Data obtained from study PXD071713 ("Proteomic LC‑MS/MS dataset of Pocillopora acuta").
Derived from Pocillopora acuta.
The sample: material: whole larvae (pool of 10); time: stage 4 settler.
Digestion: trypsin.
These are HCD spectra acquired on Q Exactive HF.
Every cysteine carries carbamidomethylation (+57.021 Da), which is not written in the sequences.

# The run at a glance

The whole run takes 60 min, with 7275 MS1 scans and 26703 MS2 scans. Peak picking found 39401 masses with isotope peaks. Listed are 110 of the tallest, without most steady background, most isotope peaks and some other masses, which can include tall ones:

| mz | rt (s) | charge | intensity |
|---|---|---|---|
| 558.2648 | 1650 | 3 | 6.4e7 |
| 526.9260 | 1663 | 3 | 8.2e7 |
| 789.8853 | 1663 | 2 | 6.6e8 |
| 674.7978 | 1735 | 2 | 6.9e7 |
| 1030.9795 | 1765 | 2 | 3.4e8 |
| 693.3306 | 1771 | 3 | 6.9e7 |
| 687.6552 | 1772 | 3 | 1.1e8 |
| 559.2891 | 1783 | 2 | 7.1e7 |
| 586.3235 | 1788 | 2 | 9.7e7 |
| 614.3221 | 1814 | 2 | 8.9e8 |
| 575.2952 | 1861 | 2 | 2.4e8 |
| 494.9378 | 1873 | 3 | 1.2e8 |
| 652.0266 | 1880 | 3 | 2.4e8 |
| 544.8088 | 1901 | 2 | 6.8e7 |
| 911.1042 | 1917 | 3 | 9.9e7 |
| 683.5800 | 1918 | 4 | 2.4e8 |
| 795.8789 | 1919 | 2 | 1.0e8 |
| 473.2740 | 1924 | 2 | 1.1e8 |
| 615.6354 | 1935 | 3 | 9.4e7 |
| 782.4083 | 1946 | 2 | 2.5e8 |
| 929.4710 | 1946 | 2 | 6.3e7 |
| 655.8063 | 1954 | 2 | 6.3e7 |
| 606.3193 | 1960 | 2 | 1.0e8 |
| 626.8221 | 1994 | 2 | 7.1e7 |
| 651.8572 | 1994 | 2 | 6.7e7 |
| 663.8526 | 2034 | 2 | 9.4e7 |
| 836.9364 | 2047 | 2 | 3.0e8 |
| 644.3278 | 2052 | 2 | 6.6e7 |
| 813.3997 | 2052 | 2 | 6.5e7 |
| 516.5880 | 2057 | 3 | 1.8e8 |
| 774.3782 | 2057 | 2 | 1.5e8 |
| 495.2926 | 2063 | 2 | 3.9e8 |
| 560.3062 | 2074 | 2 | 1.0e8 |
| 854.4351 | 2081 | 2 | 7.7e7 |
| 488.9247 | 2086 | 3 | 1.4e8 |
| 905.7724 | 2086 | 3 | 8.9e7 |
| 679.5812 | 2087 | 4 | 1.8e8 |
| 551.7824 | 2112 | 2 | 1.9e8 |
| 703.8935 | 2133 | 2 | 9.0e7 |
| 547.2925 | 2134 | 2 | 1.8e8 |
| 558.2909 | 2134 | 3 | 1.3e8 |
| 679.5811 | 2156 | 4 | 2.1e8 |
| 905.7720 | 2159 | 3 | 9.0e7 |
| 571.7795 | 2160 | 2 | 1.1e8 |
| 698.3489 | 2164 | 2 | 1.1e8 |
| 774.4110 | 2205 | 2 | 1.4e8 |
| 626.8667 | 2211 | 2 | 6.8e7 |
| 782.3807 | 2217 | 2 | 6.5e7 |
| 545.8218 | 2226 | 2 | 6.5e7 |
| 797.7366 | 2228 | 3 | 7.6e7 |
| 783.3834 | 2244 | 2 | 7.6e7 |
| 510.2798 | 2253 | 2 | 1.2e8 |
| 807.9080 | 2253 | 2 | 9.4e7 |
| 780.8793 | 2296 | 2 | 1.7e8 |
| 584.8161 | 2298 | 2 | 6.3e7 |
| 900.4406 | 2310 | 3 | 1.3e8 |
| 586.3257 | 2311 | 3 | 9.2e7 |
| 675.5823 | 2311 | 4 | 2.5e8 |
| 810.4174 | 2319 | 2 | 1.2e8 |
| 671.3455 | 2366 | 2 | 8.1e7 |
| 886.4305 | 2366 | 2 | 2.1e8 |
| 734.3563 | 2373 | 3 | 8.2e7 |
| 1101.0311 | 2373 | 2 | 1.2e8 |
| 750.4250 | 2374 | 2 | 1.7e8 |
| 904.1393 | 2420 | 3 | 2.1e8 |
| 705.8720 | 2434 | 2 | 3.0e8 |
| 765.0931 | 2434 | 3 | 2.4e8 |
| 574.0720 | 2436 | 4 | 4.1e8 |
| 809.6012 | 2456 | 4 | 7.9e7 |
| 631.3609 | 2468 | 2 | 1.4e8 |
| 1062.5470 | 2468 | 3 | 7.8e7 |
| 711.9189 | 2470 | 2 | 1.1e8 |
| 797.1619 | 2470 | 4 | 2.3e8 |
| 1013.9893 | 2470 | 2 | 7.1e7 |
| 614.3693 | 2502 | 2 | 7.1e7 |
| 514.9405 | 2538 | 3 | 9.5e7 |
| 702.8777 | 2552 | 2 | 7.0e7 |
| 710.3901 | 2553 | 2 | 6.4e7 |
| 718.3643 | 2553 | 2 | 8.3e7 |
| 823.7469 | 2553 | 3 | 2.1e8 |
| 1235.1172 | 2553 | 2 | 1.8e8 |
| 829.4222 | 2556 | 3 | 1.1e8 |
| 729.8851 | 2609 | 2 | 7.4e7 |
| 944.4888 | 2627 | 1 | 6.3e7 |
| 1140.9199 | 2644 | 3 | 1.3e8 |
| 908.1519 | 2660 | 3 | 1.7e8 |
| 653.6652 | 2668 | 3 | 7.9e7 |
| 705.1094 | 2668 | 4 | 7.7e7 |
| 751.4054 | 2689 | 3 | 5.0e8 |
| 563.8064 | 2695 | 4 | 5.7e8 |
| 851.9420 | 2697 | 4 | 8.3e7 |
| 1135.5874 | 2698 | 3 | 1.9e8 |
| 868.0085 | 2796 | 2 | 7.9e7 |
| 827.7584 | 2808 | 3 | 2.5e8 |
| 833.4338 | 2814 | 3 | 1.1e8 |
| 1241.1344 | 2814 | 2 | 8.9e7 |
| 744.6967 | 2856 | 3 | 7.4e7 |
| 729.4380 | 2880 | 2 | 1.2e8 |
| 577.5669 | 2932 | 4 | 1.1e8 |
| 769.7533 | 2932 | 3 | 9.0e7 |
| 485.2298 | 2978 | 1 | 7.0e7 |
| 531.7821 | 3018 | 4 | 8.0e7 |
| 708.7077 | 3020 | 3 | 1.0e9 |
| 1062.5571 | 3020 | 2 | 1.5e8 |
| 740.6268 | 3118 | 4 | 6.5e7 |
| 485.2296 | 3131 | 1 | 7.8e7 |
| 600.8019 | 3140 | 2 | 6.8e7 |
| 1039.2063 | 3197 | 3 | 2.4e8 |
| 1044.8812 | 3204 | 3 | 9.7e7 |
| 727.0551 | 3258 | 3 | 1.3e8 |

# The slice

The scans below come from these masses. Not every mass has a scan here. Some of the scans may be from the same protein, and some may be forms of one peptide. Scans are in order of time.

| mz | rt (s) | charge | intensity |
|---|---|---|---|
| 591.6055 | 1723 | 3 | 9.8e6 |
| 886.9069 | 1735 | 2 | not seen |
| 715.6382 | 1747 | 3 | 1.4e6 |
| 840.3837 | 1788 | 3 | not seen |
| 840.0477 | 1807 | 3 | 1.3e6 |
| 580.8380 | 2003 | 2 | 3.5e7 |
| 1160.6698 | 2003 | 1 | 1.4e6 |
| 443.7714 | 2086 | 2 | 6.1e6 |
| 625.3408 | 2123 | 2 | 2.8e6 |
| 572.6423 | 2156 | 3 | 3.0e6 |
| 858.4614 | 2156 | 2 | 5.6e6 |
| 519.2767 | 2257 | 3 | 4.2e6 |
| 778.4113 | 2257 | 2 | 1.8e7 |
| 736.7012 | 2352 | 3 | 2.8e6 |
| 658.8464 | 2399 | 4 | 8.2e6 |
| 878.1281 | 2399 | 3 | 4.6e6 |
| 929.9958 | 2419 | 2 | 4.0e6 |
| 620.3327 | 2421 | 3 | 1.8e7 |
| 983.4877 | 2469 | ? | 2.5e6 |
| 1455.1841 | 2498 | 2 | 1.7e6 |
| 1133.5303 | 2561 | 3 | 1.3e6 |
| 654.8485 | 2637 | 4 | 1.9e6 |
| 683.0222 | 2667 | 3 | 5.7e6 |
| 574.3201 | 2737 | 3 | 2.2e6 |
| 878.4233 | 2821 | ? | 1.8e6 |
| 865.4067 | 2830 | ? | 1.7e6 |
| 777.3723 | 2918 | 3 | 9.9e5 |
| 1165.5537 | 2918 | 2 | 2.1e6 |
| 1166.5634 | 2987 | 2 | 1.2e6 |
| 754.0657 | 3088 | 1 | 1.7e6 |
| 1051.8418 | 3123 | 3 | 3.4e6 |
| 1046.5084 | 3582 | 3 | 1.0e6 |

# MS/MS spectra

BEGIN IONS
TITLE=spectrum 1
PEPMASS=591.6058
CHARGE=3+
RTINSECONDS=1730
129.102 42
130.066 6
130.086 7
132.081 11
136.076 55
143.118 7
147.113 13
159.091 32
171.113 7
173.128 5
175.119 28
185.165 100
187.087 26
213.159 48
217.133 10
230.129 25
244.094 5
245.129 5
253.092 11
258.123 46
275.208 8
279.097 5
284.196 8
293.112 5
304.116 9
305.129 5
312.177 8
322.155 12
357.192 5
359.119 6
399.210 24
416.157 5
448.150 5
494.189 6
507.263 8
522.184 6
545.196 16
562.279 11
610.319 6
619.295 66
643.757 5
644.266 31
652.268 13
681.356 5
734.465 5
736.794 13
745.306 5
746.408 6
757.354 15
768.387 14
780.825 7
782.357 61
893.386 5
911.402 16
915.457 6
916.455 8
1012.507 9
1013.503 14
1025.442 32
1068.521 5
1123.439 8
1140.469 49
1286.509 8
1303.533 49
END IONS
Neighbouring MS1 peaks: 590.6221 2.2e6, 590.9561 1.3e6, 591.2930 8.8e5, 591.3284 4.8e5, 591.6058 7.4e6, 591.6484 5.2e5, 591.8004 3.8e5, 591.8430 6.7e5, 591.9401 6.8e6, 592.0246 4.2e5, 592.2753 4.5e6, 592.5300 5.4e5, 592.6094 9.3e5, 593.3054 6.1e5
Peaks accounted for: y1+ 175.12, y2+ 312.18, y3+ 399.21, y4+ 562.28, y5+ 619.30, y6+ 782.36, y7+ 911.40, y8+ 1025.44, y9+ 1140.47, y10+ 1303.53, y10++ 652.27, y11++ 745.31, y12++ 780.83, b2+ 213.16, b3+ 284.20, y7-H2O+ 893.39, y9-NH3+ 1123.44, y10-NH3+ 1286.51, y10-NH3++ 643.76, y11-NH3++ 736.79, a2+ 185.17, int(VA-CO) 143.12, int(VA) 171.11, int(AW-CO) 230.13, int(NE) 244.09, int(AW) 258.12, int(YD) 279.10, int(EY) 293.11, int(VAW) 357.19, int(DNE) 359.12, int(YDNE) 522.18, Imm-Y 136.08, Imm-W 159.09
Suggested sequence: IVAWYDNEYGYSHR
Estimated confidence: 0.99
Lower-ranked matches: none found
Source protein: Glyceraldehyde-3-phosphate dehydrogenase (PMEA_00016227, A0AAU9X3G9, Pocillopora meandrina)

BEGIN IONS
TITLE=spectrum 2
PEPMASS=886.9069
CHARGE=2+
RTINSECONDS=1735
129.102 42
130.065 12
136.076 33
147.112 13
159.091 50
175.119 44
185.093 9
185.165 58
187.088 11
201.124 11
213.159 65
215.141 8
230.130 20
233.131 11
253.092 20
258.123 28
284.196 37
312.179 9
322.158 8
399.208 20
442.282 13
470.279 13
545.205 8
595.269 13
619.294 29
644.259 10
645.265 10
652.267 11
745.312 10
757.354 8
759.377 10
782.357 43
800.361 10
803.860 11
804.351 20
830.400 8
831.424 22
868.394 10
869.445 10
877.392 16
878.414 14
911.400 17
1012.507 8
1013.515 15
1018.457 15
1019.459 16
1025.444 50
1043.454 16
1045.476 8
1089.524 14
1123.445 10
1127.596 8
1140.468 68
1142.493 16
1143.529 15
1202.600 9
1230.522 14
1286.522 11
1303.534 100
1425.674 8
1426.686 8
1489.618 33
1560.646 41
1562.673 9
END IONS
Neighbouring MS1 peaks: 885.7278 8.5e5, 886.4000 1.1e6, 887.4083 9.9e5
Same neutral mass as scan 1, at another charge and at about the same time. Recurring here: scan 1's y5+, y6+, y7+, y8+, y9+, y10+, y10++ and y11++.
Peaks accounted for: y1+ 175.12, y2+ 312.18, y3+ 399.21, y5+ 619.29, y6+ 782.36, y7+ 911.40, y8+ 1025.44, y9+ 1140.47, y10+ 1303.53, y10++ 652.27, y11+ 1489.62, y11++ 745.31, y12+ 1560.65, b2+ 213.16, b3+ 284.20, b4+ 470.28, y9-NH3+ 1123.45, a2+ 185.17, a4+ 442.28, int(AW-CO) 230.13, int(AW) 258.12, Imm-Y 136.08, Imm-W 159.09
Suggested sequence: IVAWYDNEYGYSHR
Estimated confidence: 0.99
Lower-ranked matches: none found
Source protein: Glyceraldehyde-3-phosphate dehydrogenase (PMEA_00016227, A0AAU9X3G9, Pocillopora meandrina)

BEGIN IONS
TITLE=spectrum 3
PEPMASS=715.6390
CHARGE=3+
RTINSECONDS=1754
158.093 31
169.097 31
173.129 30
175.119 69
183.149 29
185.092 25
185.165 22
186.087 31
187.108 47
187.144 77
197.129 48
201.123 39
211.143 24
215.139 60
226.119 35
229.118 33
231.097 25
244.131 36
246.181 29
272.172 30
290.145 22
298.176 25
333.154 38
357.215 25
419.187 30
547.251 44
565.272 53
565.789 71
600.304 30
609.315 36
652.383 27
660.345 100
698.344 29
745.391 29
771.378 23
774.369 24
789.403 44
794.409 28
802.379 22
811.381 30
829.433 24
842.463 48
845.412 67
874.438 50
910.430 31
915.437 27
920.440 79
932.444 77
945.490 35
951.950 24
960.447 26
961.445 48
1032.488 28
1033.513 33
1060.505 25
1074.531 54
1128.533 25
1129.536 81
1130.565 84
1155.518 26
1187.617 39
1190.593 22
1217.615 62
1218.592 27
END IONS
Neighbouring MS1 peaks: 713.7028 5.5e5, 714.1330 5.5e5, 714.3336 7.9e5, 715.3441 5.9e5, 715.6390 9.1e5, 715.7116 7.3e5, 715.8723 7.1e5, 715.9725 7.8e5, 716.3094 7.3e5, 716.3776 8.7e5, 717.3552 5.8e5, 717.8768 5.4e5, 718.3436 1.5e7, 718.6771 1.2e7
Peaks accounted for: y1+ 175.12, y2+ 290.15, y3+ 419.19, y4+ 547.25, y7+ 845.41, y8+ 932.44, y9+ 1060.51, b2+ 186.09, b3+ 333.15, a2+ 158.09
Suggested sequence: NAFACFDEEQSGQLQEDR with an M+1 precursor
Estimated confidence: 0.99
Lower-ranked matches: none found
Source protein: EF-hand domain-containing protein (pdam_00023090, A0A3M6UI41, Pocillopora damicornis)

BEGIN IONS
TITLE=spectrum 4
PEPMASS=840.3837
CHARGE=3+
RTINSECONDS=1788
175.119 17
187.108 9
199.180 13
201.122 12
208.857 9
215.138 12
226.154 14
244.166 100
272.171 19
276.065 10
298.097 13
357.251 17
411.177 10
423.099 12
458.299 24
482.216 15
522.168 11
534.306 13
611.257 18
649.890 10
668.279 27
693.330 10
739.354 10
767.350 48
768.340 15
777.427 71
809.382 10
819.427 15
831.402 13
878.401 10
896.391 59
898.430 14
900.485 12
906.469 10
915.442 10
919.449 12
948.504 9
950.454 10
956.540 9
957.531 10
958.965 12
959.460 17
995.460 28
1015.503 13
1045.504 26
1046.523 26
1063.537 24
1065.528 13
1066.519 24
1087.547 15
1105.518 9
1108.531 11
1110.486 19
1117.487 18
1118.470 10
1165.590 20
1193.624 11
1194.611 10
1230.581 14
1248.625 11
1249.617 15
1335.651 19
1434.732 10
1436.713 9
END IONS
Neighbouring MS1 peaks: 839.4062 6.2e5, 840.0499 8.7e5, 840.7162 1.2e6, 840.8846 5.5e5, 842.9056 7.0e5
Peaks accounted for: y2+ 244.17, y3+ 357.25, y4+ 458.30, y8+ 948.50, y9+ 1063.54, y11+ 1248.63, b2+ 298.10, b3+ 411.18, b4+ 482.22, b5+ 611.26, b6+ 668.28, b7+ 767.35, b8+ 896.39, b9+ 995.46, b10+ 1110.49, y2-H2O+ 226.15, a7+ 739.35, int(TI) 215.14, int(DC) 276.07
Suggested sequence: HCIAEGVEVDCGQDEM[+15.9949]TITLPK with an M+1 precursor
Estimated confidence: 0.99
Lower-ranked matches: none found
Source protein: a variant or close relative of Uncharacterized protein (PMEA_00012513, A0AAU9WVB6, Pocillopora meandrina)

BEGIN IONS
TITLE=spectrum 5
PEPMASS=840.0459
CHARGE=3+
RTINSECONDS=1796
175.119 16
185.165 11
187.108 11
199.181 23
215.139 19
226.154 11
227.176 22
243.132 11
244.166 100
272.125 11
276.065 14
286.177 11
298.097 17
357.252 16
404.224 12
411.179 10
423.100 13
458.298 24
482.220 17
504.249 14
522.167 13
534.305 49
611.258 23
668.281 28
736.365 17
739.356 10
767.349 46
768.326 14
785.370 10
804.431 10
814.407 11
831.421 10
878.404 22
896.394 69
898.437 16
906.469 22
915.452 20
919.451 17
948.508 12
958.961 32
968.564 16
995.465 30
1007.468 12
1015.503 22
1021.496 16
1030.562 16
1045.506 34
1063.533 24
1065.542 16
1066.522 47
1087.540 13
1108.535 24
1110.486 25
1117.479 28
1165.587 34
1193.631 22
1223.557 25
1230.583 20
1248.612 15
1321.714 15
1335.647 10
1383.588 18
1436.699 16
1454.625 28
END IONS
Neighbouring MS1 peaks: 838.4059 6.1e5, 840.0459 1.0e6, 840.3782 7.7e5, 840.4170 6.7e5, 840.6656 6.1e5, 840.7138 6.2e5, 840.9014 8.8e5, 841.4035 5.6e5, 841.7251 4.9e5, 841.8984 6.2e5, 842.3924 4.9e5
Peaks accounted for: y2+ 244.17, y3+ 357.25, y4+ 458.30, y8+ 948.51, y9+ 1063.53, y11+ 1248.61, b2+ 298.10, b3+ 411.18, b4+ 482.22, b5+ 611.26, b6+ 668.28, b7+ 767.35, b8+ 896.39, b9+ 995.47, b10+ 1110.49, y2-H2O+ 226.15, a7+ 739.36
Suggested sequence: HCIAEGVEVDCGQDEM[+15.9949]TITLPK
Estimated confidence: 0.99
Lower-ranked matches: none found
Source protein: a variant or close relative of Uncharacterized protein (PMEA_00012513, A0AAU9WVB6, Pocillopora meandrina)

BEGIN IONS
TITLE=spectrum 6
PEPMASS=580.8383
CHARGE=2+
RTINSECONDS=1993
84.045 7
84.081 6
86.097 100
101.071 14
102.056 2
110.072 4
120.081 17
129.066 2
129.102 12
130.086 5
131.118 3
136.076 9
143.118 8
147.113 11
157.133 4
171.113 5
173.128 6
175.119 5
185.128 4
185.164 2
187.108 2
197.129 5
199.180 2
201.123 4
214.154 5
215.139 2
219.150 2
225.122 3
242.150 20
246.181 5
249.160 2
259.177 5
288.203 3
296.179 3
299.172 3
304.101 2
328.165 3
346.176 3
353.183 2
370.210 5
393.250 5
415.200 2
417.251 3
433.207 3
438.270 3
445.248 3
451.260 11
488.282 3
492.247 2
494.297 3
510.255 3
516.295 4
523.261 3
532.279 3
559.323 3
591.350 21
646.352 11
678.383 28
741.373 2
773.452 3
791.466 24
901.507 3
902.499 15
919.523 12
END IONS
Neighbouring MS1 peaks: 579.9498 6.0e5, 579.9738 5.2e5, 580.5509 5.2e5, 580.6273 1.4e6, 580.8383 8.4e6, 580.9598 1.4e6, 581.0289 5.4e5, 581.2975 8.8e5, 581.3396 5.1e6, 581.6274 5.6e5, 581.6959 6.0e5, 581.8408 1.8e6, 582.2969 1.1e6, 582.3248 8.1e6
Peaks accounted for: y1+ 147.11, y2+ 246.18, y3+ 393.25, y4+ 494.30, y5+ 591.35, y5++ 296.18, y6+ 678.38, y7+ 791.47, y8+ 919.52, b2+ 129.07, b3+ 242.15, b4+ 370.21, y1-H2O+ 129.10, y1-NH3+ 130.09, y7-H2O+ 773.45, y8-H2O+ 901.51, y8-NH3+ 902.50, y8-H2O++ 451.26, b4-NH3+ 353.18, a2+ 101.07, a3+ 214.15, int(GI-CO) 143.12, int(GI) 171.11, int(LS-CO) 173.13, int(LS) 201.12, int(GIQ) 299.17, int(PTF-H2O) 328.17, int(PTF) 346.18, int(SPTF) 433.21, int(PTFV) 445.25, Imm-Q-NH3 84.05, Imm-K-NH3 84.08, Imm-L/I 86.10, Imm-F 120.08
Suggested sequence: AGIQLSPTFVK
Estimated confidence: 0.99
Lower-ranked matches: none found
Source protein: Glyceraldehyde-3-phosphate dehydrogenase (PMEA_00016227, A0AAU9X3G9, Pocillopora meandrina)

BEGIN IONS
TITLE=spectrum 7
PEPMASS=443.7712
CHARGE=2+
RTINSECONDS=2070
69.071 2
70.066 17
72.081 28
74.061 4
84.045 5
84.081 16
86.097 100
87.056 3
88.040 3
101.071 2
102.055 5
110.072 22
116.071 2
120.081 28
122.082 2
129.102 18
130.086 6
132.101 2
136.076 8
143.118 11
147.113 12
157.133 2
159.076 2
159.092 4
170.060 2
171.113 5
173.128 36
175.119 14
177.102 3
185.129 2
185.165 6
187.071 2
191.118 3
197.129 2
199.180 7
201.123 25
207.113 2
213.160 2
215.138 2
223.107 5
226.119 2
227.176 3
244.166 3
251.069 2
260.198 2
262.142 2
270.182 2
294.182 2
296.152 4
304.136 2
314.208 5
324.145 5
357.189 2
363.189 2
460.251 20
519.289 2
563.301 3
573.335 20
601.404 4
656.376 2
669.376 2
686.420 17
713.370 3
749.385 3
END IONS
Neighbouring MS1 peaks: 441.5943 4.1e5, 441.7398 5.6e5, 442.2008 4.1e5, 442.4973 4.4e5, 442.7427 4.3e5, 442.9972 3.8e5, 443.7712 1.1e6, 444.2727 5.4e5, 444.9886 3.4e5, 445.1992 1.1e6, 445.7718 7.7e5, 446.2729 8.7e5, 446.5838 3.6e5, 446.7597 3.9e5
Peaks accounted for: y1+ 175.12, y4+ 460.25, y5+ 573.34, y6+ 686.42, b2+ 201.12, b3+ 314.21, a2+ 173.13, int(LG-CO) 143.12, int(LG) 171.11, int(LL-CO) 199.18, int(LL) 227.18, Imm-L/I 86.10, Imm-D 88.04
Suggested sequence: SLLLGLDR
Estimated confidence: 0.95
Lower-ranked matches: none found
Source protein: Uncharacterized protein (PMEA_00012513, A0AAU9WVB6, Pocillopora meandrina)

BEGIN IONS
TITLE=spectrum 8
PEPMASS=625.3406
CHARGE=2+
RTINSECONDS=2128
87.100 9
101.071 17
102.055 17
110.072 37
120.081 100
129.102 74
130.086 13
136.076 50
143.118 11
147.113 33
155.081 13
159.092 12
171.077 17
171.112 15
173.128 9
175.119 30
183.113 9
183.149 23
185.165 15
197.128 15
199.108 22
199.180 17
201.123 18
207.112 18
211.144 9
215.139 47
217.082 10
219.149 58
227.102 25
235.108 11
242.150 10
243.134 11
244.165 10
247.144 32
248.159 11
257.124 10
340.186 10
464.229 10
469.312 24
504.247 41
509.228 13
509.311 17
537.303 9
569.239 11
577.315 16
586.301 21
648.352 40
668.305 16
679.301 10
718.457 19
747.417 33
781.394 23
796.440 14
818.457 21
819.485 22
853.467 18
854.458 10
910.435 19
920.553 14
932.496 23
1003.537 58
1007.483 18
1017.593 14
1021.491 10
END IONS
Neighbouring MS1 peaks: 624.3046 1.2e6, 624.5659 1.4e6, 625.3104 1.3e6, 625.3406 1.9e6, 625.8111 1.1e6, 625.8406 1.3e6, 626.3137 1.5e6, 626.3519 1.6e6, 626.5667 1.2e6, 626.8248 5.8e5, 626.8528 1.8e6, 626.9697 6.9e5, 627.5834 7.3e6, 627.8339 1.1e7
Peaks accounted for: y1+ 175.12, y4+ 464.23, y5+ 577.32, y6+ 648.35, y7+ 747.42, y8+ 818.46, y9+ 932.50, y10+ 1003.54, b2+ 247.14, a2+ 219.15, int(AVA) 242.15, int(ANA) 257.12, Imm-F 120.08
Suggested sequence: FVANAVALAMSR
Estimated confidence: 0.99
Lower-ranked matches: none found
Source protein: Proteasome endopeptidase complex (pdam_00010905, A0A3M6TMC9, Pocillopora damicornis)

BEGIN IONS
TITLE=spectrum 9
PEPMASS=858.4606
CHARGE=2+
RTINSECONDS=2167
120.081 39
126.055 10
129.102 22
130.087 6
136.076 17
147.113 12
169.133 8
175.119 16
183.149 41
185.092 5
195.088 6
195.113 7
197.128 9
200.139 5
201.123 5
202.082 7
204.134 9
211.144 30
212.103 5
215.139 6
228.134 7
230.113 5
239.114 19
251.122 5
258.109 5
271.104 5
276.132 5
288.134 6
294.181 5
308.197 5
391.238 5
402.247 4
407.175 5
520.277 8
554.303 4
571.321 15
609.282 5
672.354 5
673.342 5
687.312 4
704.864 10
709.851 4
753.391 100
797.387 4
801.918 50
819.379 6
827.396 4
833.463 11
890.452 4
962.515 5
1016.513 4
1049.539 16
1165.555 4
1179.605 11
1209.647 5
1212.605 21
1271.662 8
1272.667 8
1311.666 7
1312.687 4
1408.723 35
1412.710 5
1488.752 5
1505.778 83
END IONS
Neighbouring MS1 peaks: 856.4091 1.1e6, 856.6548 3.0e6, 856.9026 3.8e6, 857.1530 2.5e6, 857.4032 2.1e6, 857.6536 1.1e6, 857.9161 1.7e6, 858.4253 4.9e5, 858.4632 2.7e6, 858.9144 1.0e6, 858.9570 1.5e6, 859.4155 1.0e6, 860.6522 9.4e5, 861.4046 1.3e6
Peaks accounted for: y1+ 175.12, y3+ 402.25, y7+ 833.46, y8+ 962.52, y9+ 1049.54, y10+ 1212.61, y11+ 1311.67, y12+ 1408.72, y12++ 704.86, y13+ 1505.78, y13++ 753.39, y14++ 801.92, b2+ 211.14, b3+ 308.20, y13-NH3+ 1488.75, a2+ 183.15, int(PV-CO) 169.13, int(PP) 195.11, int(PV) 197.13, int(QV-CO) 200.14, int(QV) 228.13, int(PPV) 294.18, int(PPPV) 391.24, Imm-F 120.08, Imm-Y 136.08
Suggested sequence: LPPPVYSEGNFIQVR
Estimated confidence: 0.99
Lower-ranked matches: none found
Source protein: Uncharacterized protein (PMEA_00012513, A0AAU9WVB6, Pocillopora meandrina)

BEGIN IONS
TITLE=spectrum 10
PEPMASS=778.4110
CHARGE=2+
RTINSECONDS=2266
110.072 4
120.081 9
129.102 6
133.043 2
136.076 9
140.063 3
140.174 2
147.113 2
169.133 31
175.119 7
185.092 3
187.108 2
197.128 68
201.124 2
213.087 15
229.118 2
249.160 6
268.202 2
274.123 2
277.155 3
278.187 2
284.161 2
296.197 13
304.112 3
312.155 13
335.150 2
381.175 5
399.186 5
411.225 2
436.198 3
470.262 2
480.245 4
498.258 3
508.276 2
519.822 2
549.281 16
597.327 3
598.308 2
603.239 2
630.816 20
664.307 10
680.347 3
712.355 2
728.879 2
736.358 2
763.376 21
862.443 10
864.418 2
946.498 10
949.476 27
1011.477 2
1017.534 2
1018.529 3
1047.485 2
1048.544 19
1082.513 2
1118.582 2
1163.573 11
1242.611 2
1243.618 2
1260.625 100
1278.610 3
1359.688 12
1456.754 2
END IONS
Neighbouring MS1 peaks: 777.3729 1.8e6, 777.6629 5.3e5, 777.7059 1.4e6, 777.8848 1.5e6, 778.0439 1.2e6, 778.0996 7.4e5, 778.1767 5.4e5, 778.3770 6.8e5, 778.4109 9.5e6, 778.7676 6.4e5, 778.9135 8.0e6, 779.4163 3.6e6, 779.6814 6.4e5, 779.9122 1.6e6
Peaks accounted for: y1+ 175.12, y2+ 335.15, y3+ 436.20, y4+ 549.28, y5+ 664.31, y6+ 763.38, y7+ 862.44, y8+ 949.48, y9+ 1048.54, y10+ 1163.57, y11+ 1260.63, y11++ 630.82, y12+ 1359.69, y12++ 680.35, y13+ 1456.75, y13++ 728.88, b2+ 197.13, b3+ 296.20, b5+ 508.28, y11-H2O+ 1242.61, b3-H2O+ 278.19, a2+ 169.13, a3+ 268.20, int(PD-CO) 185.09, int(VS) 187.11, int(DL-CO) 201.12, int(PD) 213.09, int(DL) 229.12, int(VPD) 312.16, int(PDVS) 399.19, int(VPDV) 411.23, int(PDVSV) 498.26, int(PDVSVV) 597.33, Imm-C(cam) 133.04, y11-H2O+ 13C 1243.62
Suggested sequence: VPVPDVSVVDLTCR
Estimated confidence: 0.99
Lower-ranked matches: none found
Source protein: Glyceraldehyde-3-phosphate dehydrogenase (PMEA_00016227, A0AAU9X3G9, Pocillopora meandrina)

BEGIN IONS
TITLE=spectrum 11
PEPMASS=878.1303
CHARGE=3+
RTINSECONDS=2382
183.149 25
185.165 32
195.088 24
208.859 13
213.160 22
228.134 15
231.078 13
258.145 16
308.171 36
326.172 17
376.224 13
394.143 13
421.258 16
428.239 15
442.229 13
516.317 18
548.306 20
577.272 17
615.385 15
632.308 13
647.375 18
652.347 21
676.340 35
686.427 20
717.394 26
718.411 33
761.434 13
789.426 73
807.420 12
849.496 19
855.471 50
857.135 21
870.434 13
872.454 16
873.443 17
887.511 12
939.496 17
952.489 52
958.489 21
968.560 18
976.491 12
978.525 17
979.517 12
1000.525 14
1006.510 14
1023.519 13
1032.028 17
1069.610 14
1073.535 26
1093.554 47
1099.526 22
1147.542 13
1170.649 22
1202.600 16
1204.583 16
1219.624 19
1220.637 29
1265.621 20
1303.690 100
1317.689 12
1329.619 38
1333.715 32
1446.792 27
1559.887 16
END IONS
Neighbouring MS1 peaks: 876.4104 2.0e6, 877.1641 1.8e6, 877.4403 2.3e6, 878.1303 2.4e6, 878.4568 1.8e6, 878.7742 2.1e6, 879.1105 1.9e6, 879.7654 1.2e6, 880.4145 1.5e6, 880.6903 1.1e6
Peaks accounted for: y3+ 376.22, y5+ 548.31, y6+ 647.38, y7+ 718.41, y8+ 855.47, y8++ 428.24, y9+ 968.56, y10+ 1069.61, y11+ 1170.65, y12+ 1317.69, y16++ 873.44, y18++ 958.49, y19++ 1032.03, b2+ 213.16, b4+ 442.23, b6+ 717.39, b8+ 887.51, b11+ 1202.60, b20++ 1093.55, y2-NH3+ 258.15, y19-NH3++ 1023.52, a2+ 185.17, parent-NH3+++ 872.45, int(HAV) 308.17, int(IHAV) 421.26
Suggested sequence: VLNDKFGIEEGLM[+15.9949]TTIHAVTATQK
Estimated confidence: 0.99
Lower-ranked matches: none found
Source protein: Glyceraldehyde-3-phosphate dehydrogenase (PMEA_00016227, A0AAU9X3G9, Pocillopora meandrina)
Probable second peptide in the scan: SRGFEVLYM[+15.9949]TEPIDEYAVQQLK (3+, m/z 878.11): y4+ 516.32, b5+ 577.27, y5+ 615.39, b6+ 676.34, b7+ 789.43, b8+ 952.49, y8+ 978.53, b9+ 1099.53, y11+ 1303.69, b11+ 1329.62

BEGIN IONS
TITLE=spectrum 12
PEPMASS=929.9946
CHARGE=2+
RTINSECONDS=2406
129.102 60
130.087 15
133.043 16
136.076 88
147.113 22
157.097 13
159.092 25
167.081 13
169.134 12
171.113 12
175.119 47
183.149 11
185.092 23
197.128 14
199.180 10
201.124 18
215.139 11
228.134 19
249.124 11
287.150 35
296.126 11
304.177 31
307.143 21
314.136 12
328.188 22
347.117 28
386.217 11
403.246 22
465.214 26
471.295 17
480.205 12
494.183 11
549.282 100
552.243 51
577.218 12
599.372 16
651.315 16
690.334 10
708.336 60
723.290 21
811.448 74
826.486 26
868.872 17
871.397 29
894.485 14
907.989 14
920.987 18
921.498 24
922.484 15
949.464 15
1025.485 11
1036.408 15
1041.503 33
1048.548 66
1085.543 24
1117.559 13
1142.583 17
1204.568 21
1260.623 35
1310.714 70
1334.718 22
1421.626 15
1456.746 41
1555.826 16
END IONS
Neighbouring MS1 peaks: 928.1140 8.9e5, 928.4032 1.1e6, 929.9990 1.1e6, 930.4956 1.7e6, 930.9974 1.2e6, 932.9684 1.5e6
Compared with scan 10, the neutral mass is about 303.17 Da heavier. Shared peaks include that scan's y1+, y4+, y9+, y11+ and y13+. Shifted by that mass: that scan's b3+ to 599.37 (b5+ here), b5+ to 811.45 (b7+ here).
Peaks accounted for: y1+ 175.12, y4+ 549.28, y9+ 1048.55, y11+ 1260.62, y13+ 1456.75, y14+ 1555.83, b2+ 304.18, b3+ 403.25, b5+ 599.37, b7+ 811.45, b12+ 1310.71, b2-NH3+ 287.15, b3-NH3+ 386.22, parent-H2O++ 920.99, int(VDL) 328.19, Imm-C(cam) 133.04
Suggested sequence: FRVPVPDVSVVDLTCR
Estimated confidence: 0.90
Lower-ranked matches: none found
Source protein: Glyceraldehyde-3-phosphate dehydrogenase (PMEA_00016227, A0AAU9X3G9, Pocillopora meandrina)

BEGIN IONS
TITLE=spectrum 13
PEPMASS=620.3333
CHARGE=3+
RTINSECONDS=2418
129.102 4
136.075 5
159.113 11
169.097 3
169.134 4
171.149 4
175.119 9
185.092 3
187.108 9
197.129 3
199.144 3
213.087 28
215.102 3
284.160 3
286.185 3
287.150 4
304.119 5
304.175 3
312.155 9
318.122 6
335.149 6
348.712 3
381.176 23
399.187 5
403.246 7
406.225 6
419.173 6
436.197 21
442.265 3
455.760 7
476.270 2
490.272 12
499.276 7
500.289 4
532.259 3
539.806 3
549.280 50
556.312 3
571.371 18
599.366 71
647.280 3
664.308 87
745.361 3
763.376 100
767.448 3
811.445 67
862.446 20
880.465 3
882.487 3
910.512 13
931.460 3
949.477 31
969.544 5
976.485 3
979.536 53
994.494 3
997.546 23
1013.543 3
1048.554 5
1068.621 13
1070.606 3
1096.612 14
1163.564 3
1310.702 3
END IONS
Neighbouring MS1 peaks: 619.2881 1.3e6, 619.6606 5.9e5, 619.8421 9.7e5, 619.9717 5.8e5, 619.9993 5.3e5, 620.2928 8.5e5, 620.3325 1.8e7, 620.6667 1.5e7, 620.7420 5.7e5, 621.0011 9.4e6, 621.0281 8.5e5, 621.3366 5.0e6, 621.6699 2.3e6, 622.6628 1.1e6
The same neutral mass as scan 12, at another charge and at about the same time. The peaks in common include that scan's b2+, b3+, b5+, b7+, b12+, y1+, y4+ and y9+.
Peaks accounted for: y1+ 175.12, y2+ 335.15, y3+ 436.20, y4+ 549.28, y5+ 664.31, y6+ 763.38, y7+ 862.45, y8+ 949.48, y9+ 1048.55, y10+ 1163.56, b2+ 304.18, b3+ 403.25, b5+ 599.37, b6++ 348.71, b7+ 811.45, b7++ 406.23, b8+ 910.51, b8++ 455.76, b9+ 997.55, b9++ 499.28, b10+ 1096.61, b12+ 1310.70, y2-NH3+ 318.12, y3-NH3+ 419.17, y4-NH3+ 532.26, y5-NH3+ 647.28, y6-H2O+ 745.36, y8-H2O+ 931.46, b2-NH3+ 287.15, b9-H2O+ 979.54, b9-H2O++ 490.27, b10-H2O++ 539.81, a5+ 571.37, a9+ 969.54, a10+ 1068.62, int(VS-CO) 159.11, int(VS-H2O) 169.10, int(VP-CO) 169.13, int(VV-CO) 171.15, int(PD-CO) 185.09, int(VS) 187.11, int(VP) 197.13, int(VV) 199.14, int(PD) 213.09, int(DV) 215.10, int(VPD) 312.16, int(PDVS) 399.19
Suggested sequence: FRVPVPDVSVVDLTCR
Estimated confidence: 0.99
Lower-ranked matches: none found
Source protein: Glyceraldehyde-3-phosphate dehydrogenase (PMEA_00016227, A0AAU9X3G9, Pocillopora meandrina)

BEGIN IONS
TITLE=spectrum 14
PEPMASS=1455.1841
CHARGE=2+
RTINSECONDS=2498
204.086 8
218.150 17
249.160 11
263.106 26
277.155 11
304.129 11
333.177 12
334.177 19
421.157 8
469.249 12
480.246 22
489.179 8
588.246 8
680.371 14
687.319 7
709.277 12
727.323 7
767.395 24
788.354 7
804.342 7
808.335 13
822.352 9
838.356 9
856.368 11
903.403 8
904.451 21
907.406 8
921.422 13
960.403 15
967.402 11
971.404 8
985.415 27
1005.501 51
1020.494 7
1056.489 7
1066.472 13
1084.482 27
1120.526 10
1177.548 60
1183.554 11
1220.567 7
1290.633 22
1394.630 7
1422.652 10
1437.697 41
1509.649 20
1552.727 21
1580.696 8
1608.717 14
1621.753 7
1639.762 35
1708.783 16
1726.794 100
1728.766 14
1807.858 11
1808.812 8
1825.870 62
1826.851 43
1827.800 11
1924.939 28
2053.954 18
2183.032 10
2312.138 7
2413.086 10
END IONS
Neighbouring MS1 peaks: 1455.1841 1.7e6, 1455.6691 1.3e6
Peaks accounted for: y2+ 218.15, y3+ 333.18, y4+ 480.25, y7+ 767.40, y8+ 904.45, y9+ 1005.50, y10+ 1120.53, y11+ 1177.55, y12+ 1290.63, y13+ 1437.70, y14+ 1552.73, y15+ 1639.76, y16+ 1726.79, y17+ 1825.87, y18+ 1924.94, y19+ 2053.95, y20+ 2183.03, y22+ 2413.09, b2+ 277.16, b3+ 334.18, b6+ 727.32, b7+ 856.37, b8+ 985.42, b9+ 1084.48, b10+ 1183.55, y15-H2O+ 1621.75, y16-H2O+ 1708.78, y17-H2O+ 1807.86, b7-H2O+ 838.36, b8-H2O+ 967.40, b9-H2O+ 1066.47, a2+ 249.16, a9+ 1056.49, int(TEEE) 489.18
Suggested sequence: YLGYTEEEVVSSDFIGDTHSSIFDAK
Estimated confidence: 0.90
Lower-ranked matches: none found
Source protein: Glyceraldehyde-3-phosphate dehydrogenase (PMEA_00016227, A0AAU9X3G9, Pocillopora meandrina)

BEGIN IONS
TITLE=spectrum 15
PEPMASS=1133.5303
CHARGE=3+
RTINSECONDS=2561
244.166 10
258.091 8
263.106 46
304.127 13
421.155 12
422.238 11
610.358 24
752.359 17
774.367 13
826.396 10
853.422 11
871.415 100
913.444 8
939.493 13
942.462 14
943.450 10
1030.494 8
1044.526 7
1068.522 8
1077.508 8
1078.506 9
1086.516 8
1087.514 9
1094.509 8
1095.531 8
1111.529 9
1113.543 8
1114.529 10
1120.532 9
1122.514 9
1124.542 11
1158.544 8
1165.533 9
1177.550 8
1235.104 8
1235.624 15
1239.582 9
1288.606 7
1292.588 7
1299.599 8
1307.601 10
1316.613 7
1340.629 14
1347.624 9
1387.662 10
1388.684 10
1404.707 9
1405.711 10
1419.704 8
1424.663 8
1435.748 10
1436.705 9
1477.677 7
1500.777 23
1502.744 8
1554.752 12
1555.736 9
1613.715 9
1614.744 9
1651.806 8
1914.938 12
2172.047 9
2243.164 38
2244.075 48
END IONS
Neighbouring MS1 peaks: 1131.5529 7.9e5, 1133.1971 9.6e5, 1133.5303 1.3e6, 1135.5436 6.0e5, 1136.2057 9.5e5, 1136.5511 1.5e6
Peaks accounted for: y10+ 1120.53, y11+ 1177.55, y17++ 913.44, y23++ 1288.61, b9+ 1087.51, b19++ 1111.53, b23++ 1316.61, y13-H2O+ 1419.70, b13-H2O+ 1555.74, b15-H2O++ 871.42, b22-NH3++ 1239.58, b23-H2O++ 1307.60
Suggested sequence: VM[+15.9949]SRYLGYTEEEVVSSDFIGDTHSSIFDAK
Estimated confidence: 0.40
Lower-ranked matches: none found
Source protein: Glyceraldehyde-3-phosphate dehydrogenase (PMEA_00016227, A0AAU9X3G9, Pocillopora meandrina), if the peptide is right

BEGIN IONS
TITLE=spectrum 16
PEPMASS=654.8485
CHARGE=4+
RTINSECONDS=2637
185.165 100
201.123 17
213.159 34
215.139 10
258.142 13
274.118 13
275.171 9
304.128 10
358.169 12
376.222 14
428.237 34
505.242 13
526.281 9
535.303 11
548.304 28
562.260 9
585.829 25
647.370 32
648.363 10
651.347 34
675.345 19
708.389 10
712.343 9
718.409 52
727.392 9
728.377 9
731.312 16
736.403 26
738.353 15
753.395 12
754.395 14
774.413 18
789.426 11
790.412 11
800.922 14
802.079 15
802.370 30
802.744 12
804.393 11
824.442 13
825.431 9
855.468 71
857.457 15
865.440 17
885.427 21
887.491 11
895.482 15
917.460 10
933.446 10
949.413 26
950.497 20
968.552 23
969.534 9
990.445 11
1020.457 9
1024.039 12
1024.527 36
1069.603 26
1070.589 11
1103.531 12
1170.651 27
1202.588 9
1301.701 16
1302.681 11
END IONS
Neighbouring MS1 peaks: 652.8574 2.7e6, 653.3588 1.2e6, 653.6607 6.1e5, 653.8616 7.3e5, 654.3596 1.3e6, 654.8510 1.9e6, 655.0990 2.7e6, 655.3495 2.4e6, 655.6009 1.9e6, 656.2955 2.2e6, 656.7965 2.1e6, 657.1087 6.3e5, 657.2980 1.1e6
Relative to scan 11, this peptide measures about 16.00 Da lighter. Shared peaks include that scan's y5+, y6+, y7+, y8+, y8++, y9+, y10+ and y11+. Moved by the same mass, divided by the ion's charge: that scan's y12+ to 1301.70, y16++ to 865.44, y18++ to 950.50, y19++ to 1024.04.
Peaks accounted for: y2+ 275.17, y3+ 376.22, y5+ 548.30, y6+ 647.37, y7+ 718.41, y8+ 855.47, y8++ 428.24, y9+ 968.55, y10+ 1069.60, y10++ 535.30, y11+ 1170.65, y11++ 585.83, y12+ 1301.70, y12++ 651.35, y14++ 736.40, y15++ 800.92, y16++ 865.44, y18++ 950.50, y19++ 1024.04, y22+++ 802.08, b2+ 213.16, b7+ 774.41, b8+ 887.49, b11+ 1202.59, y2-NH3+ 258.14, y14-H2O++ 727.39, a2+ 185.17, int(VT) 201.12, int(TI) 215.14, int(NDKF) 505.24
Suggested sequence: VLNDKFGIEEGLMTTIHAVTATQK
Estimated confidence: 0.99
Lower-ranked matches: none found
Source protein: Glyceraldehyde-3-phosphate dehydrogenase (PMEA_00016227, A0AAU9X3G9, Pocillopora meandrina)

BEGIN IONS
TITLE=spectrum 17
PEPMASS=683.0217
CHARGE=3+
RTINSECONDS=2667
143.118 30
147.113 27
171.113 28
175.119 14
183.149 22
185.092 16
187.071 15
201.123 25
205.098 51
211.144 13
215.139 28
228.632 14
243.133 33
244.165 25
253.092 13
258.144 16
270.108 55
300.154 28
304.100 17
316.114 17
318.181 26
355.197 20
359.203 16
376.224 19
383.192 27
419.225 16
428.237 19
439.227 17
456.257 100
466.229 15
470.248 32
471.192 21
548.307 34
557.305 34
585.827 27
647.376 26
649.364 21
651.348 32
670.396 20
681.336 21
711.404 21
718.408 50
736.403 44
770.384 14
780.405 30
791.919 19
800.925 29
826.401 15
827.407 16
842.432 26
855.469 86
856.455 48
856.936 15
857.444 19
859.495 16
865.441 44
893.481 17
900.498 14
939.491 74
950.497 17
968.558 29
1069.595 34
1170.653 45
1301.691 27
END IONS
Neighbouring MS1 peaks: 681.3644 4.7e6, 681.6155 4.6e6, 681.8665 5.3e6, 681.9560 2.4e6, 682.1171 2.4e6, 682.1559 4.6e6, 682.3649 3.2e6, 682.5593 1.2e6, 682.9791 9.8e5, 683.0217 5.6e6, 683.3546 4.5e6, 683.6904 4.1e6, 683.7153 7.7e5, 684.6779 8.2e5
Against scan 16, this peptide measures about 569.32 Da lighter. The peaks in common include that scan's y11+, y11++, y12+, y12++, y14++, y15++, y16++ and y18++. Moved by the same mass: scan 16's b7+ to 205.10 (b2+ here).
Peaks accounted for: y1+ 147.11, y3+ 376.22, y5+ 548.31, y6+ 647.38, y7+ 718.41, y8+ 855.47, y8++ 428.24, y9+ 968.56, y10+ 1069.60, y11+ 1170.65, y11++ 585.83, y12+ 1301.69, y12++ 651.35, y14++ 736.40, y15++ 800.93, y16++ 865.44, y18++ 950.50, b2+ 205.10, b3+ 318.18, y2-NH3+ 258.14, y15-H2O++ 791.92, y16-NH3++ 856.94, int(GI-CO) 143.12, int(GI) 171.11, int(EG) 187.07, int(VT) 201.12, int(TI) 215.14, int(IE) 243.13, int(GIE) 300.15, int(EEG) 316.11, y16-NH3++ 13C 857.44
Suggested sequence: FGIEEGLMTTIHAVTATQK
Estimated confidence: 0.99
Lower-ranked matches: none found
Source protein: Glyceraldehyde-3-phosphate dehydrogenase (PMEA_00016227, A0AAU9X3G9, Pocillopora meandrina)

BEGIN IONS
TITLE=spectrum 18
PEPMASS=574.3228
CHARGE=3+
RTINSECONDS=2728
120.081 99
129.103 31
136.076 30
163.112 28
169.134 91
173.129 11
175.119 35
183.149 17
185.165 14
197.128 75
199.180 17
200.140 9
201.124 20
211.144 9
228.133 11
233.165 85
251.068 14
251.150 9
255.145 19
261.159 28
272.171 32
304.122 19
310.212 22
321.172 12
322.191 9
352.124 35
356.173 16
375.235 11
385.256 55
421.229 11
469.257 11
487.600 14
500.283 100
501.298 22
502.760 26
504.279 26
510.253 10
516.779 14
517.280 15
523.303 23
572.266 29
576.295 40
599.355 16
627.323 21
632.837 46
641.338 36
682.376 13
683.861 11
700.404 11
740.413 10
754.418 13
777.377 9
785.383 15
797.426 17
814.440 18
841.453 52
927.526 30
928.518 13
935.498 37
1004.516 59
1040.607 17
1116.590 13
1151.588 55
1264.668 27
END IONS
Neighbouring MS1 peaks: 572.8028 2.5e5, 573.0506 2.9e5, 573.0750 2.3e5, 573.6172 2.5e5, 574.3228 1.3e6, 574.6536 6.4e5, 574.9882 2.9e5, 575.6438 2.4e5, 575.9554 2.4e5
Peaks accounted for: y1+ 175.12, y3+ 375.24, y4+ 504.28, y5+ 641.34, y5++ 321.17, y6+ 754.42, y7+ 841.45, y7++ 421.23, y8+ 1004.52, y8++ 502.76, y9+ 1151.59, y9++ 576.30, y10+ 1264.67, y10++ 632.84, y11++ 682.38, y12+++ 487.60, b2+ 261.16, a2+ 233.17, int(PV-CO) 169.13, int(SL-CO) 173.13, int(IP-CO) 183.15, int(PV) 197.13, int(SL) 201.12, int(IP) 211.14, int(LH) 251.15, int(IPV) 310.21, Imm-F 120.08, Imm-Y 136.08
Suggested sequence: FIPVIFYSLHESLR
Estimated confidence: 0.90
Lower-ranked matches: none found
Source protein: Uncharacterized protein (PMEA_00012513, A0AAU9WVB6, Pocillopora meandrina)

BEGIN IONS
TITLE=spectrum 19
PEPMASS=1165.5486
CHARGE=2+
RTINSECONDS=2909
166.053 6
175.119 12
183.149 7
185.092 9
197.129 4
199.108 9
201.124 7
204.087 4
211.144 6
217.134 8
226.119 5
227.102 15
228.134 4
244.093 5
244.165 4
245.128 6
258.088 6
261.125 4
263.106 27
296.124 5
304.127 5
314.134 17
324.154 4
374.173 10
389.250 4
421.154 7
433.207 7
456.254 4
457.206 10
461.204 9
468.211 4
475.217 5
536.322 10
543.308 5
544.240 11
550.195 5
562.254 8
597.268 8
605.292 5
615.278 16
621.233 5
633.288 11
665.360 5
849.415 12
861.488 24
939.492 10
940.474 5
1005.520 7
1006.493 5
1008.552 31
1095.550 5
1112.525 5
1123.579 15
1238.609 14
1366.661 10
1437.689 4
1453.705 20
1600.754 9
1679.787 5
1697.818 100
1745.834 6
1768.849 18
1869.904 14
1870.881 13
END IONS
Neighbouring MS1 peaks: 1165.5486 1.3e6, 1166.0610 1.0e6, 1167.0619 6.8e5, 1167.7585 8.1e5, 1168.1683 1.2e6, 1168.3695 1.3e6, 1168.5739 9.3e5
Peaks accounted for: y1+ 175.12, y3+ 389.25, y4+ 536.32, y5+ 665.36, y7+ 861.49, y8+ 1008.55, y9+ 1123.58, y10+ 1238.61, y11+ 1366.66, y12+ 1453.71, y13+ 1600.75, y14+ 1697.82, y14++ 849.42, y15+ 1768.85, y16+ 1869.90, b2+ 185.09, b3+ 314.13, b4+ 461.20, b5+ 562.25, b6+ 633.29, y14-H2O+ 1679.79, b3-H2O+ 296.12, b5-H2O+ 544.24, b6-H2O+ 615.28, a4+ 433.21, a6+ 605.29, int(PV) 197.13, int(PE-CO) 199.11, int(PF-CO) 217.13, int(PE) 227.10, int(QD) 244.09, int(PF) 245.13, int(PEF) 374.17, int(PEFT) 475.22
Suggested sequence: SPEFTAPFSQDDFPVEFTIR
Estimated confidence: 0.99
Lower-ranked matches: none found
Source protein: a variant or close relative of Uncharacterized protein (PMEA_00012513, A0AAU9WVB6, Pocillopora meandrina)

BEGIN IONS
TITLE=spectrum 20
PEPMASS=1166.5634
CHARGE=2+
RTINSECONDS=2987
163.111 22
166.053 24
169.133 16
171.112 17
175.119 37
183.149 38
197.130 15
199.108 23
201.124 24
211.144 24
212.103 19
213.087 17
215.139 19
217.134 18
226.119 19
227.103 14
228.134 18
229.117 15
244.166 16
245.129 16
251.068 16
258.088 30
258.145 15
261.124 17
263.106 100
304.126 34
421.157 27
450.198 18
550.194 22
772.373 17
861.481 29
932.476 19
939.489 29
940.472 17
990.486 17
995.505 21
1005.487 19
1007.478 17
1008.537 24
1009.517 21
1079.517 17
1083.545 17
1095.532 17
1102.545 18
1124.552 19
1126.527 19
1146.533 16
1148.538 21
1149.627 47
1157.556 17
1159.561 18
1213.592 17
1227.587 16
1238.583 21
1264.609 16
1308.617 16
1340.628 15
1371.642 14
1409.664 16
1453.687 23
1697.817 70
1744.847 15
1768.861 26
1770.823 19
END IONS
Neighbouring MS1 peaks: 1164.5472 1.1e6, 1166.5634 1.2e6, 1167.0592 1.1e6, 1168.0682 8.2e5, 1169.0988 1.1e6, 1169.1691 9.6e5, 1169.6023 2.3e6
Peaks accounted for: y1+ 175.12, y7+ 861.48, y8+ 1008.54, y10+ 1238.58, y12+ 1453.69, y14+ 1697.82, y15+ 1768.86, b4+ 450.20, y16-H2O++ 932.48, parent-NH3++ 1157.56
Suggested sequence: SSQFIAPFSQDDFPVEFTIR with an M+1 precursor
Estimated confidence: 0.75
Lower-ranked matches: none found
Source protein: Uncharacterized protein (PMEA_00012513, A0AAU9WVB6, Pocillopora meandrina), if the peptide is right

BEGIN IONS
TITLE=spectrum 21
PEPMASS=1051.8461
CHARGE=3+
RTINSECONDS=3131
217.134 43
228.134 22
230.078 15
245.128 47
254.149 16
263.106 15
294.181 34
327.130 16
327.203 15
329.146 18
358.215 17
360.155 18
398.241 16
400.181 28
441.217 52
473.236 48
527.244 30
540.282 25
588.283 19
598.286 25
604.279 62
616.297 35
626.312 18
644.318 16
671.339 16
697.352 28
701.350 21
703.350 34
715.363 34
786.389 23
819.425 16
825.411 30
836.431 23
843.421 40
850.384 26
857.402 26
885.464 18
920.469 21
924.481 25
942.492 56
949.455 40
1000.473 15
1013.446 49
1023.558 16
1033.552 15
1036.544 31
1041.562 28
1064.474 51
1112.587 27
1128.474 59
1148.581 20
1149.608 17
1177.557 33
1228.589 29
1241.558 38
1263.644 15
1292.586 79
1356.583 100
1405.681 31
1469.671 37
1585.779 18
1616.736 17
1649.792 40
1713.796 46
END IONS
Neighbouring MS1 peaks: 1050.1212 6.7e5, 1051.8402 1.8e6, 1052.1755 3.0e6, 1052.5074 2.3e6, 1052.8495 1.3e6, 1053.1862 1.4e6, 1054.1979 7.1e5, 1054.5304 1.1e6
Peaks accounted for: y2+ 294.18, y3+ 441.22, y4+ 604.28, y5+ 703.35, y6+ 850.38, y7+ 1013.45, y8+ 1128.47, y9+ 1241.56, y10+ 1356.58, y11+ 1469.67, y12+ 1616.74, y13+ 1713.80, y13++ 857.40, b7+ 616.30, b8+ 715.36, b9+ 843.42, b10+ 942.49, b11+ 1041.56, b12+ 1112.59, y4-CH4SO+ 540.28, y6-CH4SO+ 786.39, y7-CH4SO+ 949.46, y8-CH4SO+ 1064.47, y9-CH4SO+ 1177.56, y10-CH4SO+ 1292.59, y11-CH4SO+ 1405.68, y13-CH4SO+ 1649.79, b3-H2O+ 254.15, b6-H2O+ 527.24, b7-H2O+ 598.29, b8-H2O+ 697.35, b9-H2O+ 825.41, b10-H2O+ 924.48, b11-H2O+ 1023.56, int(PF-CO) 217.13, int(VQ) 228.13, int(ND) 230.08, int(PF) 245.13, int(NDP) 327.13, int(VQV) 327.20, int(VND) 329.15, int(PFI) 358.22, int(DPF) 360.16, int(AVQV) 398.24, int(AVND) 400.18, int(DPFI) 473.24, int(PFIDLD) 701.35
Suggested sequence: ASLSEGAVQVVAVNDPFIDLDYM[+15.9949]VYM[+15.9949]FK
Estimated confidence: 0.99
Lower-ranked matches: none found
Source protein: Glyceraldehyde-3-phosphate dehydrogenase (PMEA_00016227, A0AAU9X3G9, Pocillopora meandrina)

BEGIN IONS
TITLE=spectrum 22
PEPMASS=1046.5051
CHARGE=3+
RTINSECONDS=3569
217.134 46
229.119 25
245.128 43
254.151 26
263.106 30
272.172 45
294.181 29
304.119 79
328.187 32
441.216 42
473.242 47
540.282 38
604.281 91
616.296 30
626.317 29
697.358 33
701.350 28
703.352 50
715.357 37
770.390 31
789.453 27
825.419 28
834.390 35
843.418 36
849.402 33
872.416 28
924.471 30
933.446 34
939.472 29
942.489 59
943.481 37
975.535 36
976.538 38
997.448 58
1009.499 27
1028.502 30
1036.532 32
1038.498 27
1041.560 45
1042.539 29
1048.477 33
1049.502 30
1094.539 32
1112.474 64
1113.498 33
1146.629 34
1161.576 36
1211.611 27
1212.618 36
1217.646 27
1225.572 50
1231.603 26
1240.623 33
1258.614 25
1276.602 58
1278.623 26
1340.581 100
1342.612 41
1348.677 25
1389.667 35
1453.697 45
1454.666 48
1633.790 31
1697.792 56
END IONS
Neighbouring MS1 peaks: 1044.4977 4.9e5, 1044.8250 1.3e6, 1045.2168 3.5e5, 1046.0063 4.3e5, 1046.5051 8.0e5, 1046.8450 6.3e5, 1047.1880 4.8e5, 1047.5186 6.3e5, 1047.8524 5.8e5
Against scan 21, this peptide measures about 16.02 Da lighter. Shared peaks include that scan's b8+, b9+, b10+, b11+, y2+, y3+, y4+ and y5+. Moved by the same mass, divided by the ion's charge: scan 21's y8+ to 1112.47, y10+ to 1340.58, y13+ to 1697.79, y13++ to 849.40.
Peaks accounted for: y2+ 294.18, y3+ 441.22, y4+ 604.28, y5+ 703.35, y6+ 834.39, y7+ 997.45, y8+ 1112.47, y9+ 1225.57, y10+ 1340.58, y11+ 1453.70, y13+ 1697.79, y13++ 849.40, b7+ 616.30, b8+ 715.36, b9+ 843.42, b10+ 942.49, b11+ 1041.56, y4-CH4SO+ 540.28, y6-CH4SO+ 770.39, y8-CH4SO+ 1048.48, y13-CH4SO+ 1633.79, b3-H2O+ 254.15, b8-H2O+ 697.36, b9-H2O+ 825.42, b10-H2O+ 924.47, int(DPFI) 473.24, int(PFIDLD) 701.35
Suggested sequence: ASLSEGAVQVVAVNDPFIDLDYMVYM[+15.9949]FK
Estimated confidence: 0.90
Lower-ranked matches: none found
Source protein: Glyceraldehyde-3-phosphate dehydrogenase (PMEA_00016227, A0AAU9X3G9, Pocillopora meandrina)

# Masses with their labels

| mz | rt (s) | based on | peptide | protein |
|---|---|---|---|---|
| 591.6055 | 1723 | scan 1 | IVAWYDNEYGYSHR | Glyceraldehyde-3-phosphate dehydrogenase (A0AAU9X3G9) |
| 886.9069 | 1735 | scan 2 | IVAWYDNEYGYSHR | Glyceraldehyde-3-phosphate dehydrogenase (A0AAU9X3G9) |
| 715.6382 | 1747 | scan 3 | NAFACFDEEQSGQLQEDR with an M+1 precursor | EF-hand domain-containing protein (A0A3M6UI41) |
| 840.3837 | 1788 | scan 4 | HCIAEGVEVDCGQDEM[+15.9949]TITLPK with an M+1 precursor | a variant or close relative of Uncharacterized protein (A0AAU9WVB6) |
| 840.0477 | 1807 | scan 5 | HCIAEGVEVDCGQDEM[+15.9949]TITLPK | a variant or close relative of Uncharacterized protein (A0AAU9WVB6) |
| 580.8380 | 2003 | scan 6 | AGIQLSPTFVK | Glyceraldehyde-3-phosphate dehydrogenase (A0AAU9X3G9) |
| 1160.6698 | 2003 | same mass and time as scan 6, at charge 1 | AGIQLSPTFVK | Glyceraldehyde-3-phosphate dehydrogenase (A0AAU9X3G9) |
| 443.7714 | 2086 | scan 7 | SLLLGLDR | Uncharacterized protein (A0AAU9WVB6) |
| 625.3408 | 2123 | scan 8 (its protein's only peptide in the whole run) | FVANAVALAMSR | Proteasome endopeptidase complex (A0A3M6TMC9) (rests on one peptide) |
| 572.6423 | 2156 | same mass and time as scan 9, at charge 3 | LPPPVYSEGNFIQVR | Uncharacterized protein (A0AAU9WVB6) |
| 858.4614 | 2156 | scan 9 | LPPPVYSEGNFIQVR | Uncharacterized protein (A0AAU9WVB6) |
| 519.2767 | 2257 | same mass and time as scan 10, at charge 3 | VPVPDVSVVDLTCR | Glyceraldehyde-3-phosphate dehydrogenase (A0AAU9X3G9) |
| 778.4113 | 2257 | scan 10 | VPVPDVSVVDLTCR | Glyceraldehyde-3-phosphate dehydrogenase (A0AAU9X3G9) |
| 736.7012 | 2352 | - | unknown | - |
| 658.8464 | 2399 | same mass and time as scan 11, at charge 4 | VLNDKFGIEEGLM[+15.9949]TTIHAVTATQK | Glyceraldehyde-3-phosphate dehydrogenase (A0AAU9X3G9) |
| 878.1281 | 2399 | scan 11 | VLNDKFGIEEGLM[+15.9949]TTIHAVTATQK | Glyceraldehyde-3-phosphate dehydrogenase (A0AAU9X3G9) |
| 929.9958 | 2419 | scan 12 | FRVPVPDVSVVDLTCR | Glyceraldehyde-3-phosphate dehydrogenase (A0AAU9X3G9) |
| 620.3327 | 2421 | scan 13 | FRVPVPDVSVVDLTCR | Glyceraldehyde-3-phosphate dehydrogenase (A0AAU9X3G9) |
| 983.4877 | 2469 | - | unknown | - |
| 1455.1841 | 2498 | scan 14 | YLGYTEEEVVSSDFIGDTHSSIFDAK | Glyceraldehyde-3-phosphate dehydrogenase (A0AAU9X3G9) |
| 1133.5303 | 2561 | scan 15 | VM[+15.9949]SRYLGYTEEEVVSSDFIGDTHSSIFDAK (only a guess) | Glyceraldehyde-3-phosphate dehydrogenase (A0AAU9X3G9), if the peptide is right |
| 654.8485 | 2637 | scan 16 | VLNDKFGIEEGLMTTIHAVTATQK | Glyceraldehyde-3-phosphate dehydrogenase (A0AAU9X3G9) |
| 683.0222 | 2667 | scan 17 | FGIEEGLMTTIHAVTATQK | Glyceraldehyde-3-phosphate dehydrogenase (A0AAU9X3G9) |
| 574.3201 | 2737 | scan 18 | FIPVIFYSLHESLR | Uncharacterized protein (A0AAU9WVB6) |
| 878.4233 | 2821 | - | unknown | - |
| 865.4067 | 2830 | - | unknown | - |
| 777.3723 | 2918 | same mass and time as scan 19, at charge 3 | SPEFTAPFSQDDFPVEFTIR | a variant or close relative of Uncharacterized protein (A0AAU9WVB6) |
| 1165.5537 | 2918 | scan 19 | SPEFTAPFSQDDFPVEFTIR | a variant or close relative of Uncharacterized protein (A0AAU9WVB6) |
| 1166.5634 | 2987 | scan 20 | SSQFIAPFSQDDFPVEFTIR with an M+1 precursor (uncertain) | Uncharacterized protein (A0AAU9WVB6), if the peptide is right |
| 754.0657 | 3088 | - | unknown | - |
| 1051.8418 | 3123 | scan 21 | ASLSEGAVQVVAVNDPFIDLDYM[+15.9949]VYM[+15.9949]FK | Glyceraldehyde-3-phosphate dehydrogenase (A0AAU9X3G9) |
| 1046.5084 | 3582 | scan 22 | ASLSEGAVQVVAVNDPFIDLDYMVYM[+15.9949]FK | Glyceraldehyde-3-phosphate dehydrogenase (A0AAU9X3G9) |

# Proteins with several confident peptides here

- Scans 1, 2, 6, 10, 11, 12, 13, 14, 16, 17, 21 and 22: 8 peptides of Glyceraldehyde-3-phosphate dehydrogenase (PMEA_00016227, A0AAU9X3G9, Pocillopora meandrina). These scans cover residues 20-47, 162-185, 232-247 and 273-323 of its 335 residues. Scan 15 may belong here too.
- Scans 4, 5, 7, 9, 18 and 19: 5 peptides of Uncharacterized protein (PMEA_00012513, A0AAU9WVB6, Pocillopora meandrina) or of its close relatives. Scan 20 may belong here too.